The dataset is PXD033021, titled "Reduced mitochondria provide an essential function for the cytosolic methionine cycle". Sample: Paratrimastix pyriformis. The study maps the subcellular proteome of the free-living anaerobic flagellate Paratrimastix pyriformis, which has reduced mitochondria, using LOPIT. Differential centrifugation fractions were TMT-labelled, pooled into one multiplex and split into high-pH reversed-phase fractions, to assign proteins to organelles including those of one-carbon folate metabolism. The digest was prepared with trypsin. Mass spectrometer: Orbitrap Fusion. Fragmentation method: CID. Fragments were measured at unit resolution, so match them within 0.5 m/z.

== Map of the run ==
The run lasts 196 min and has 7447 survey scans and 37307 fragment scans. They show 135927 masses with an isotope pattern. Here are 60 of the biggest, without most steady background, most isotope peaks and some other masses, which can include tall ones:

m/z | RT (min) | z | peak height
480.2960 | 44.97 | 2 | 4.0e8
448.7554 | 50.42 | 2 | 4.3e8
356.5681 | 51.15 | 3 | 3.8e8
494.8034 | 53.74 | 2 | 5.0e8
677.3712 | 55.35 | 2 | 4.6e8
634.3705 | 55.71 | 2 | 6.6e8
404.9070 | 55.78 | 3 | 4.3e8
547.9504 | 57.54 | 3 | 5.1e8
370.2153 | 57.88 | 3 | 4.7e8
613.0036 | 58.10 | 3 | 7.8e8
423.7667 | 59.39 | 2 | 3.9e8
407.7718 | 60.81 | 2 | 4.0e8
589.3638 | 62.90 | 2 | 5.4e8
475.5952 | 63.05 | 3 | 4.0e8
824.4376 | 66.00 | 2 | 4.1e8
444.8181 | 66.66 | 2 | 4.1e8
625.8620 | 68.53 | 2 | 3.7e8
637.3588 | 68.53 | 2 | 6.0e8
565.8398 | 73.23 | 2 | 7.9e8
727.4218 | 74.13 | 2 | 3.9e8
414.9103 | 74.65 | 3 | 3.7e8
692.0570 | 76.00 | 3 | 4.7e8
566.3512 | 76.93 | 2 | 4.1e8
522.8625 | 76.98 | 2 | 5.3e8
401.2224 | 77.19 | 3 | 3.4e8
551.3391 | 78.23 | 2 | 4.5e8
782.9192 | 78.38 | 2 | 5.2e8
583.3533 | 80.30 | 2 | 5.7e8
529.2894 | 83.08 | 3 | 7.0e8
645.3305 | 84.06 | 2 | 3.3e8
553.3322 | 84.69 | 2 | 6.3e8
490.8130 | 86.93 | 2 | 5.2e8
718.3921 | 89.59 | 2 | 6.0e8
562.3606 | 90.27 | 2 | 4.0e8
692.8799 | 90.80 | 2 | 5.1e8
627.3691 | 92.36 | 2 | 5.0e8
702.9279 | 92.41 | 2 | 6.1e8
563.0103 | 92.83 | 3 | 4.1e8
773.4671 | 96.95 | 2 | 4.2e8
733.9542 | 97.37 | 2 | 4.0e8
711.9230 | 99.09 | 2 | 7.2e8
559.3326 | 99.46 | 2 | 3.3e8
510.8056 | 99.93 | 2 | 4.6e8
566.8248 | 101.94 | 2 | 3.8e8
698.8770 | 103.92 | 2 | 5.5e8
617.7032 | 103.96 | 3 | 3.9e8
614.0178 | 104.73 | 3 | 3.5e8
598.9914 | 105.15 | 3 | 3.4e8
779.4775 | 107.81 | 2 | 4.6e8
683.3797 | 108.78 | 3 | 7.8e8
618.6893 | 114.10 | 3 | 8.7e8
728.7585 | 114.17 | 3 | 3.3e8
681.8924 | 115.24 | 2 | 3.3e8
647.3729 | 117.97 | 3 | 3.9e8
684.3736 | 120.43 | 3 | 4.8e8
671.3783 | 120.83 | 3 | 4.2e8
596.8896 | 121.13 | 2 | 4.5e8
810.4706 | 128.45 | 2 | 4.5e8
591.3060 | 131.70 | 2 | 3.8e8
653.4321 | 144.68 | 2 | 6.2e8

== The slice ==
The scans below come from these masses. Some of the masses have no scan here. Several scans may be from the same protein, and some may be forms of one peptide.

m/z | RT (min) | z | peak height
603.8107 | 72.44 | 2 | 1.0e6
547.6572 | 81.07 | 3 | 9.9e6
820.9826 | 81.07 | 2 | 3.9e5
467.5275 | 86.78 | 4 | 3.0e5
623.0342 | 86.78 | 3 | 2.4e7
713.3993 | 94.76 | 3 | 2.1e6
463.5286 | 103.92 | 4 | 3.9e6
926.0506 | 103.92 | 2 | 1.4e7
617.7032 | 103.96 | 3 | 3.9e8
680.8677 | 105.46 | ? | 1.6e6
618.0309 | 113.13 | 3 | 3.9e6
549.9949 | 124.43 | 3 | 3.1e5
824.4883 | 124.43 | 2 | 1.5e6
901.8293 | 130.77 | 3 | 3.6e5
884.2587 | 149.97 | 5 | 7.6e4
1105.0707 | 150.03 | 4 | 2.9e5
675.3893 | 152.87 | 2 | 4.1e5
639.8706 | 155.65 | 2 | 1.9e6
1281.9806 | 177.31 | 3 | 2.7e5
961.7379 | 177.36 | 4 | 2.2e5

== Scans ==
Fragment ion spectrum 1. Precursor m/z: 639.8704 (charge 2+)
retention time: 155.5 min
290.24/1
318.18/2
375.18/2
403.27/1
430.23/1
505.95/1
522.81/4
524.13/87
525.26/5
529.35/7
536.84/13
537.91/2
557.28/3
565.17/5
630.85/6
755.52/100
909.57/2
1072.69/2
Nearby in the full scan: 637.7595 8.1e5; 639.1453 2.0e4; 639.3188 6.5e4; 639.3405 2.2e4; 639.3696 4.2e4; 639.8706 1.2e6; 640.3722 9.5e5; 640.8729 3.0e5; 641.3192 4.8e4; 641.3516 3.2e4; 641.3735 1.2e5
Plausible peptides:
1. (+229.16)-SLVIIPGYGM	99%
Interpreted peaks:
- y5, 524.13
- b2, 430.23
- b3, 529.35
- b5, 755.52
- b7, 909.57
- b8, 1072.69
- b8(2+), 536.84
- prec-18(2+), 630.85
- y5 M+1, 525.26

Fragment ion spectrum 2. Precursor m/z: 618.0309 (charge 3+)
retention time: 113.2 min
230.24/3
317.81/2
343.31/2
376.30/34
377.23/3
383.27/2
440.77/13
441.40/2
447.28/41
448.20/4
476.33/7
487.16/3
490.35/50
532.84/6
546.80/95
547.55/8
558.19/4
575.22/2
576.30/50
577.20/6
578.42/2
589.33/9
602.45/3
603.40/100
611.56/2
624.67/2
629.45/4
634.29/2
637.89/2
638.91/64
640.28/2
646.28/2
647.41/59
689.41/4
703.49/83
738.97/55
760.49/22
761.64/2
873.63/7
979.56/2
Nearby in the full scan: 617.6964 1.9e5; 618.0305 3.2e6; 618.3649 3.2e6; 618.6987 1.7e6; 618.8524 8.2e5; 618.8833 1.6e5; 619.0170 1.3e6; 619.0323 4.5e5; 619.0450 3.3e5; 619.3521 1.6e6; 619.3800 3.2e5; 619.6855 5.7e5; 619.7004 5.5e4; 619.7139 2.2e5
Plausible peptides:
1. (+229.16)-LPGHMN(+0.98)VLLAEAK(+229.16)	90%
Interpreted peaks:
- y1, 376.30
- y2, 447.28
- y3, 576.30
- y4, 647.41
- y5, 760.49
- y6, 873.63
- y7(2+), 487.16
- b1, 343.31
- b6(2+), 440.77
- b7, 979.56
- b7(2+), 490.35
- b8(2+), 546.80
- b9(2+), 603.40
- b10(2+), 638.91
- b11(2+), 703.49
- b12(2+), 738.97
- y4-18, 629.45
- y1 M+1, 377.23
- y2 M+1, 448.20
- y3 M+1, 577.20
- y5 M+1, 761.64

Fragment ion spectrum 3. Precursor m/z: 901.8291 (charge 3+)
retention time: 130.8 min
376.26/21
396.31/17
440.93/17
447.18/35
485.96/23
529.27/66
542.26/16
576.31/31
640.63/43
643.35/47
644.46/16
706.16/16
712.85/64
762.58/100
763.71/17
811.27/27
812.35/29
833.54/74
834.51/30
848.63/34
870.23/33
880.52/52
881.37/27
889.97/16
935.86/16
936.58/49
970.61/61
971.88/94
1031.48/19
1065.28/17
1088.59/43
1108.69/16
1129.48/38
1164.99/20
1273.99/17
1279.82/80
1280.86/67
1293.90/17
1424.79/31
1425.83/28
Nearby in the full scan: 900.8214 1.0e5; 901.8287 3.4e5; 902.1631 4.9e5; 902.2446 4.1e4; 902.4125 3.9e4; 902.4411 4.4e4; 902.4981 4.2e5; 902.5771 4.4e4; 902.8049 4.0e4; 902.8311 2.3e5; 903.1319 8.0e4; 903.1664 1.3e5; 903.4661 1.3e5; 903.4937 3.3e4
Plausible peptides:
1. (+229.16)-ALDNPASPIANMPVIHAWEAK(+229.16)	99%
Interpreted peaks:
- y1, 376.26
- y2, 447.18
- y3, 576.31
- y4, 762.58
- y5, 833.54
- y6, 970.61
- y6(2+), 485.96
- y7(2+), 542.26
- y9, 1279.82
- y9(2+), 640.63
- y10(2+), 706.16
- y17(2+), 1031.48
- b3, 529.27
- b4, 643.35
- b9, 1108.69
- b11, 1293.90
- b12, 1424.79
- b12(2+), 712.85
- b16(2+), 935.86
- b17(2+), 971.88
- b19(2+), 1129.48
- b20(2+), 1164.99
- b2-18, 396.31
- b7-18, 880.52
- b14(2+) or b6, 811.27
- b4 M+1, 644.46
- y4 M+1, 763.71
- y5 M+1, 834.51
- b7-18 M+1, 881.37
- y9 M+1, 1280.86
- b12 M+1, 1425.83

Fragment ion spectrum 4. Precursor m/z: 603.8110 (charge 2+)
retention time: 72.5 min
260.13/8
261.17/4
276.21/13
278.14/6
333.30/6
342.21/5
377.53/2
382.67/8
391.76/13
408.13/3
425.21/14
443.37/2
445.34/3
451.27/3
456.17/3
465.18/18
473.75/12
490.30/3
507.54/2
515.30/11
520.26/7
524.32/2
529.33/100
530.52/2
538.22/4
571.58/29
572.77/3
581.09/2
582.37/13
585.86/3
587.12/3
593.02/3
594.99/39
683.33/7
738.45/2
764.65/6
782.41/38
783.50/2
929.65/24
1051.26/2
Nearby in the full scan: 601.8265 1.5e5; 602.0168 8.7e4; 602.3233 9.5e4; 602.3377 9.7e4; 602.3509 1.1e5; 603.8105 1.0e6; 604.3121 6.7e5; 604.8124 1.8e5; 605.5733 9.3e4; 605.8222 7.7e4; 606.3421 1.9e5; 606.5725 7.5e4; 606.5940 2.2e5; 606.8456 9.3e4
Plausible peptides:
1. (+229.16)-SQHTVFQM	99%
Interpreted peaks:
- y2, 278.14
- y3, 425.21
- y4, 524.32
- b2, 445.34
- b3, 582.37
- b4, 683.33
- b5, 782.41
- b5(2+), 391.76
- b6, 929.65
- b6(2+), 465.18
- b7(2+), 529.33
- y2-18, 260.13
- y3-17, 408.13
- prec-18(2+), 594.99
- b5 M+1, 783.50

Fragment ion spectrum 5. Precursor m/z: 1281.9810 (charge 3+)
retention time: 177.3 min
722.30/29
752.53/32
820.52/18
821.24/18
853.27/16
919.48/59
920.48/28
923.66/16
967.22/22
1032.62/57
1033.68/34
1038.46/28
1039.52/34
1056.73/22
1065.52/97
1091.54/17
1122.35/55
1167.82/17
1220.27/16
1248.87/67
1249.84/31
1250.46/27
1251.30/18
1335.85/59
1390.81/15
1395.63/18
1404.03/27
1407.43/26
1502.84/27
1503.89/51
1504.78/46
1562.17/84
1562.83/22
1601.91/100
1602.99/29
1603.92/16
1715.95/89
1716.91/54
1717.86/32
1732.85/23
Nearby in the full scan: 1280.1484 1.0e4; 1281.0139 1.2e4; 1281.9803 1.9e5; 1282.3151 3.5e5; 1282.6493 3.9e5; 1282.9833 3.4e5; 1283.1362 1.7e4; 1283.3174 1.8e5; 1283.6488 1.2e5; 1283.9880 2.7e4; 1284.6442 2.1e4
Plausible peptides:
1. (+229.16)-TDC(+57.02)TLVIGANDIVNPDALDNPASPIANMPVIHAW	90%
Interpreted peaks:
- y6, 722.30
- y7, 853.27
- y9, 1038.46
- y11, 1248.87
- y12, 1335.85
- y14, 1503.89
- y14(2+), 752.53
- y16, 1732.85
- y17(2+), 923.66
- y20(2+), 1065.52
- y21(2+), 1122.35
- b5, 820.52
- b6, 919.48
- b7, 1032.62
- b12, 1502.84
- b13, 1601.91
- b14, 1715.95
- b25(2+), 1404.03
- b28(2+), 1562.17
- b6 M+1, 920.48
- b7 M+1, 1033.68
- y11 M+1, 1249.84
- y14 M+1, 1504.78
- b13 M+1, 1602.99
- b14 M+1, 1716.91

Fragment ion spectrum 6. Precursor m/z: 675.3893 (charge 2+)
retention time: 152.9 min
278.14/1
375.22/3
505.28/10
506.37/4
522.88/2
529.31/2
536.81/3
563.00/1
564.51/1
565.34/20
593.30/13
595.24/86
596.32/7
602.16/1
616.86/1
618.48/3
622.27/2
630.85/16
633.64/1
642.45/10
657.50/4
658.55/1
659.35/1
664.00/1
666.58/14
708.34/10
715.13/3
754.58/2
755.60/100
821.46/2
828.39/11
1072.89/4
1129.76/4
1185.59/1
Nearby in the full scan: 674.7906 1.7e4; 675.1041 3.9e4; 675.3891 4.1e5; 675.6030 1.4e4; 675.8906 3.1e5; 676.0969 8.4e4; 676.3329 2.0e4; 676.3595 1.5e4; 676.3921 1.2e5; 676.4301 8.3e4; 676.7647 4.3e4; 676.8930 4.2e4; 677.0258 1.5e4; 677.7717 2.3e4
Relative to scan 1, the neutral mass is about 71.04 Da heavier. The peaks in common include that scan's b3 and b5. Moved by the same mass: scan 1's y5 to 595.24 (y6 here).
Plausible peptides:
1. (+229.16)-SLVIIPGYGMA	99%
Interpreted peaks:
- y3, 278.14
- y6, 595.24
- y7, 708.34
- b3, 529.31
- b4, 642.45
- b5, 755.60
- b9, 1129.76
- prec-18(2+), 666.58
- y6 M+1, 596.32

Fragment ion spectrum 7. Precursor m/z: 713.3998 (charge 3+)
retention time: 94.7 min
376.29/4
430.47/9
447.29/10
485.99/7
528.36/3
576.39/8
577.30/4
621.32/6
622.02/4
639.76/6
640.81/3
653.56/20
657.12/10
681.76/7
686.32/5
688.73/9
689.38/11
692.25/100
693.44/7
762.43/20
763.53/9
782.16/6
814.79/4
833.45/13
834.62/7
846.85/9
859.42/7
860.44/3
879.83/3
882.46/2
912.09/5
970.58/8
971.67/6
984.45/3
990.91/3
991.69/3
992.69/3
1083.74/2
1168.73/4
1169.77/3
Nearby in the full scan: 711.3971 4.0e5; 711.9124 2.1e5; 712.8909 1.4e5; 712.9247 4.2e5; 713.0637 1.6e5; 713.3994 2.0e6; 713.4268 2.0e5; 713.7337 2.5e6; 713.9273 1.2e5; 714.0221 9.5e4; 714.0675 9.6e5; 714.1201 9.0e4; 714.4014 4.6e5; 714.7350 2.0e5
Against scan 3, this peptide measures about 565.29 Da lighter. Shared peaks include scan 3's y1, y2, y3, y4, y5 and y6. Moved by the same mass, divided by the ion's charge: that scan's b12 to 859.42 (b6 here), b12(2+) to 430.47 (b6(2+) here), b16(2+) to 653.56 (b10(2+) here), b19(2+) to 846.85 (b13(2+) here).
Plausible peptides:
1. (+229.16)-SPIANM(+15.99)PVIHAWEAK(+229.16)	99%
Interpreted peaks:
- y1, 376.29
- y2, 447.29
- y3, 576.39
- y4, 762.43
- y5, 833.45
- y6, 970.58
- y7, 1083.74
- b6, 859.42
- b6(2+), 430.47
- b8(2+), 528.36
- b9, 1168.73
- b10(2+), 653.56
- b11(2+), 688.73
- b12(2+), 782.16
- b13(2+), 846.85
- y3 M+1, 577.30
- y4 M+1, 763.53
- y5 M+1, 834.62
- b6 M+1, 860.44
- y6 M+1, 971.67

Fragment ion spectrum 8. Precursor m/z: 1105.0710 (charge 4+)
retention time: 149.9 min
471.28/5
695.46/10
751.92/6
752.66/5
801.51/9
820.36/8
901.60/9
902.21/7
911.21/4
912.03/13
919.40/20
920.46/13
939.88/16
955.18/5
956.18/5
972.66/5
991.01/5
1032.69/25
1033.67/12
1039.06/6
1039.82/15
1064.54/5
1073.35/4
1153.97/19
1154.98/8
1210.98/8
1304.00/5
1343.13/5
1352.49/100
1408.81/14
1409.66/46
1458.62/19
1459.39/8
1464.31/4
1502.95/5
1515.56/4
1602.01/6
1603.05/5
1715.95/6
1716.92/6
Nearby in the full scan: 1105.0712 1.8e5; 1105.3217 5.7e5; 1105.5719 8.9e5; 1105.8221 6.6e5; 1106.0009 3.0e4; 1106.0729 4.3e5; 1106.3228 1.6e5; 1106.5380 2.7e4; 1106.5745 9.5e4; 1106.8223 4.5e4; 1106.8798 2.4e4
Compared with scan 5, this peptide measures about 573.33 Da heavier. The peaks in common include that scan's b5, b6, b7, b12, b13 and b14. Moved by the same mass, divided by the ion's charge: that scan's y14(2+) to 1039.06 (y17(2+) here).
Plausible peptides:
1. (+229.16)-TDC(+57.02)TLVIGANDIVNPDALDNPASPIANM(+15.99)PVIHAWEAK(+229.16)	90%
Interpreted peaks:
- y15(2+), 955.18
- y17(2+), 1039.06
- y19(2+), 1153.97
- y24(3+), 939.88
- y25(2+), 1458.62
- y25(3+), 972.66
- b5, 820.36
- b6, 919.40
- b7, 1032.69
- b11(2+), 695.46
- b12, 1502.95
- b13, 1602.01
- b14, 1715.95
- y10-17, 1409.66
- b6-18 or y23(3+), 901.60
- y24(2+) or y10-18, 1408.81
- b6 M+1, 920.46
- b7 M+1, 1033.67
- b13 M+1, 1603.05
- b14 M+1, 1716.92

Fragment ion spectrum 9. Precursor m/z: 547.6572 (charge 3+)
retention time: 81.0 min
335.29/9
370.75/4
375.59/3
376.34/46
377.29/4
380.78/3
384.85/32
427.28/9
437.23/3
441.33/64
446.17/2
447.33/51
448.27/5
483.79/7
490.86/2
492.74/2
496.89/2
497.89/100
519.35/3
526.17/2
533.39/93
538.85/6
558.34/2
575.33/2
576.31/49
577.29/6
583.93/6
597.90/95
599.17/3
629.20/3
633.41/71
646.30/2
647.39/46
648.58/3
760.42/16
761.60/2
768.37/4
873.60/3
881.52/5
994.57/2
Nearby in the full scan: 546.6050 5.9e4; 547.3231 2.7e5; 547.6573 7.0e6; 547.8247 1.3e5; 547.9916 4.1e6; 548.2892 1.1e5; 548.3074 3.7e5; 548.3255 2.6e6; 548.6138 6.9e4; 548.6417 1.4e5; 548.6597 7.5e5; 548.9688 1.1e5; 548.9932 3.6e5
Compared with scan 2, the neutral mass is about 211.12 Da lighter. Recurring here: that scan's y1, y2, y3, y4, y5 and y6. Moved by the same mass, divided by the ion's charge: that scan's b6(2+) to 335.29 (b4(2+) here), b7 to 768.37 (b5 here), b7(2+) to 384.85 (b5(2+) here), b8(2+) to 441.33 (b6(2+) here), b9(2+) to 497.89 (b7(2+) here).
Plausible peptides:
1. (+229.16)-GHMNVLLAEAK(+229.16)	99%
Interpreted peaks:
- y1, 376.34
- y2, 447.33
- y3, 576.31
- y4, 647.39
- y5, 760.42
- y5(2+), 380.78
- y6, 873.60
- y6(2+), 437.23
- b4(2+), 335.29
- b5, 768.37
- b5(2+), 384.85
- b6, 881.52
- b6(2+), 441.33
- b7, 994.57
- b7(2+), 497.89
- b8(2+), 533.39
- b9(2+), 597.90
- b10(2+), 633.41
- y3-18, 558.34
- y1 M+1, 377.29
- y2 M+1, 448.27
- y3 M+1, 577.29
- y4 M+1, 648.58
- y5 M+1, 761.60

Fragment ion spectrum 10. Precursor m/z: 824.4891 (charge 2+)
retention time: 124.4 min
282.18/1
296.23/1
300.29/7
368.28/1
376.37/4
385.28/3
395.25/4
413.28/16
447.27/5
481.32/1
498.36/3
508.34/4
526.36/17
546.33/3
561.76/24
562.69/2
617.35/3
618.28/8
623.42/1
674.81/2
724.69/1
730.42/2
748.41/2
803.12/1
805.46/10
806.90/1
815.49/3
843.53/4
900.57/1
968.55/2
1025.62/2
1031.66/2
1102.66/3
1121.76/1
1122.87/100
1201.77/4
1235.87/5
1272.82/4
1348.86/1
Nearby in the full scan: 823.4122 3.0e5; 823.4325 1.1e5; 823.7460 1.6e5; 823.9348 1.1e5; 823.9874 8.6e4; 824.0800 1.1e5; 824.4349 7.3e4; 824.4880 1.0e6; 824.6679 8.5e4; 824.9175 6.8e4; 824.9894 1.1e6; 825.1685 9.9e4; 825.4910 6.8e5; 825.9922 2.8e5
Plausible peptides:
1. SLVIIPGYGMAVAK(+229.16)	99%
Interpreted peaks:
- y1, 376.37
- y2, 447.27
- y3, 546.33
- y4, 617.35
- y5, 748.41
- y6, 805.46
- y7, 968.55
- y8, 1025.62
- y9, 1122.87
- y9(2+), 561.76
- y10, 1235.87
- y10(2+), 618.28
- y11(2+), 674.81
- b3, 300.29
- b4, 413.28
- b5, 526.36
- b6, 623.42
- b8, 843.53
- b9, 900.57
- b10, 1031.66
- b11, 1102.66
- b12, 1201.77
- b13, 1272.82
- b3-18, 282.18
- b4-18, 395.25
- b5-18, 508.34
- a4, 385.28
- a5, 498.36

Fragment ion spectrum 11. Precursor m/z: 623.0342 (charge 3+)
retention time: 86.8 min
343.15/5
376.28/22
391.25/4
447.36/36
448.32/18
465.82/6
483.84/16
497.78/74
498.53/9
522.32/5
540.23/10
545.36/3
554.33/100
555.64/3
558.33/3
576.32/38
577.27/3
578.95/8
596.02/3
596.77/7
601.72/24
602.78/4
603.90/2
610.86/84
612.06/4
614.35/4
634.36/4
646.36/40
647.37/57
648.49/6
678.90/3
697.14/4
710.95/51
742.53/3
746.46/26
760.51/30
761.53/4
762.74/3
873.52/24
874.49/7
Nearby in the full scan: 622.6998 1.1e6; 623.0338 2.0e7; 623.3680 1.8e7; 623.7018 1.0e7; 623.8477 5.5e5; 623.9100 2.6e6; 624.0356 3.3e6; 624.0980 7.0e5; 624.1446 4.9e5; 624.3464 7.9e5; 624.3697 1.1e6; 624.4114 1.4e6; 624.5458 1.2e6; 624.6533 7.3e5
Against scan 2, the neutral mass is about 15.01 Da heavier. Shared peaks include that scan's b1, y1, y2, y3, y4, y5 and y6. Moved by the same mass, divided by the ion's charge: that scan's b7(2+) to 497.78, b8(2+) to 554.33, b9(2+) to 610.86, b10(2+) to 646.36, b11(2+) to 710.95.
Plausible peptides:
1. (+229.16)-LPGHM(+15.99)NVLLAEAK(+229.16)	98%
Interpreted peaks:
- y1, 376.28
- y2, 447.36
- y3, 576.32
- y4, 647.37
- y5, 760.51
- y6, 873.52
- b1, 343.15
- b4, 634.36
- b5(2+), 391.25
- b7(2+), 497.78
- b8(2+), 554.33
- b9(2+), 610.86
- b10(2+), 646.36
- b11(2+), 710.95
- b12(2+), 746.46
- y3-18, 558.33
- y5-18, 742.53
- y3 M+1, 577.27
- y4 M+1, 648.49
- y5 M+1, 761.53
- y6 M+1, 874.49

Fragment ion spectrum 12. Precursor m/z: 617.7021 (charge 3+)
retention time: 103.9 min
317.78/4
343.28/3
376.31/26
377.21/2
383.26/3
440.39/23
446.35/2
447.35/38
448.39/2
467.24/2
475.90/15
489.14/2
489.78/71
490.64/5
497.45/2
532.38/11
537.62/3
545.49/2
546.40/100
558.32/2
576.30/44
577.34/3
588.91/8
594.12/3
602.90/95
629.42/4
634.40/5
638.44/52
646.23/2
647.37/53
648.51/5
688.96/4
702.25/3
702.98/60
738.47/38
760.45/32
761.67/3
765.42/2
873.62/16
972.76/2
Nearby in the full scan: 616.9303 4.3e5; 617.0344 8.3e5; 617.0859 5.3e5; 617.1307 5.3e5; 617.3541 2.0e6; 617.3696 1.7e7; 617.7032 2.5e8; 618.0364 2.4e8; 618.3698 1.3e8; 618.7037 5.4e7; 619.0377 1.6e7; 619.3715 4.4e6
Relative to scan 2, this peptide measures about 0.99 Da lighter. Shared peaks include scan 2's b10(2+), b12(2+), y1, y2, y3, y4, y5 and y6.
Plausible peptides:
1. (+229.16)-LPGHMNVLLAEAK(+229.16)	99%
Interpreted peaks:
- y1, 376.31
- y2, 447.35
- y3, 576.30
- y4, 647.37
- y5, 760.45
- y6, 873.62
- b1, 343.28
- b3, 497.45
- b4, 634.40
- b4(2+), 317.78
- b5, 765.42
- b5(2+), 383.26
- b7(2+), 489.78
- b8(2+), 546.40
- b9(2+), 602.90
- b10(2+), 638.44
- b11(2+), 702.98
- b12(2+), 738.47
- y3-18, 558.32
- b2 or b6(2+), 440.39
- y1 M+1, 377.21
- y2 M+1, 448.39
- y3 M+1, 577.34
- y4 M+1, 648.51

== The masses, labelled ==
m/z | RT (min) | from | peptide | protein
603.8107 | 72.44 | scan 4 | (+229.16)-SQHTVFQM | NAD(P) transhydrogenase, mitochondrial (B0F474)
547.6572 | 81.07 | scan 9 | (+229.16)-GHMNVLLAEAK(+229.16) | NAD(P) transhydrogenase, mitochondrial (B0F474)
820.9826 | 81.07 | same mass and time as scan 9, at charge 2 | (+229.16)-GHMNVLLAEAK(+229.16) | NAD(P) transhydrogenase, mitochondrial (B0F474)
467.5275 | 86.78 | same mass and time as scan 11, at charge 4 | (+229.16)-LPGHM(+15.99)NVLLAEAK(+229.16) | NAD(P) transhydrogenase, mitochondrial (B0F474)
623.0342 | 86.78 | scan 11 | (+229.16)-LPGHM(+15.99)NVLLAEAK(+229.16) | NAD(P) transhydrogenase, mitochondrial (B0F474)
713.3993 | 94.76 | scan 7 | (+229.16)-SPIANM(+15.99)PVIHAWEAK(+229.16) | NAD(P) transhydrogenase, mitochondrial (B0F474)
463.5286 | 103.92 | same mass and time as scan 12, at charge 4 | (+229.16)-LPGHMNVLLAEAK(+229.16) | NAD(P) transhydrogenase, mitochondrial (B0F474)
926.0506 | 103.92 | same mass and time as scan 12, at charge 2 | (+229.16)-LPGHMNVLLAEAK(+229.16) | NAD(P) transhydrogenase, mitochondrial (B0F474)
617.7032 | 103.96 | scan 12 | (+229.16)-LPGHMNVLLAEAK(+229.16) | NAD(P) transhydrogenase, mitochondrial (B0F474)
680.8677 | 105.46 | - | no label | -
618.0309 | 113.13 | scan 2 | (+229.16)-LPGHMN(+0.98)VLLAEAK(+229.16) | NAD(P) transhydrogenase, mitochondrial (B0F474)
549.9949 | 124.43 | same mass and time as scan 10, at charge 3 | SLVIIPGYGMAVAK(+229.16) | NAD(P) transhydrogenase, mitochondrial (B0F474)
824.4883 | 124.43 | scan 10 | SLVIIPGYGMAVAK(+229.16) | NAD(P) transhydrogenase, mitochondrial (B0F474)
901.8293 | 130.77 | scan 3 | (+229.16)-ALDNPASPIANMPVIHAWEAK(+229.16) | NAD(P) transhydrogenase, mitochondrial (B0F474)
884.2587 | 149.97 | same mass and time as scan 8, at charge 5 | (+229.16)-TDC(+57.02)TLVIGANDIVNPDALDNPASPIANM(+15.99)PVIHAWEAK(+229.16) | NAD(P) transhydrogenase, mitochondrial (B0F474)
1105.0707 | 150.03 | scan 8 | (+229.16)-TDC(+57.02)TLVIGANDIVNPDALDNPASPIANM(+15.99)PVIHAWEAK(+229.16) | NAD(P) transhydrogenase, mitochondrial (B0F474)
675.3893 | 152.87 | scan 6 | (+229.16)-SLVIIPGYGMA | NAD(P) transhydrogenase, mitochondrial (B0F474)
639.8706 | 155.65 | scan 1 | (+229.16)-SLVIIPGYGM | NAD(P) transhydrogenase, mitochondrial (B0F474)
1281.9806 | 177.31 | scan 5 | (+229.16)-TDC(+57.02)TLVIGANDIVNPDALDNPASPIANMPVIHAW | NAD(P) transhydrogenase, mitochondrial (B0F474)
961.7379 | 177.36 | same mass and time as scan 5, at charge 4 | (+229.16)-TDC(+57.02)TLVIGANDIVNPDALDNPASPIANMPVIHAW | NAD(P) transhydrogenase, mitochondrial (B0F474)

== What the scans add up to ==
- Scans 1, 2, 3, 4, 5, 6, 7, 8, 9, 10, 11 and 12: 10 peptides of NAD(P) transhydrogenase, mitochondrial (PAPYR_8461, B0F474). These scans cover residues 343-364, 386-398 and 417-453 of its 1151 residues.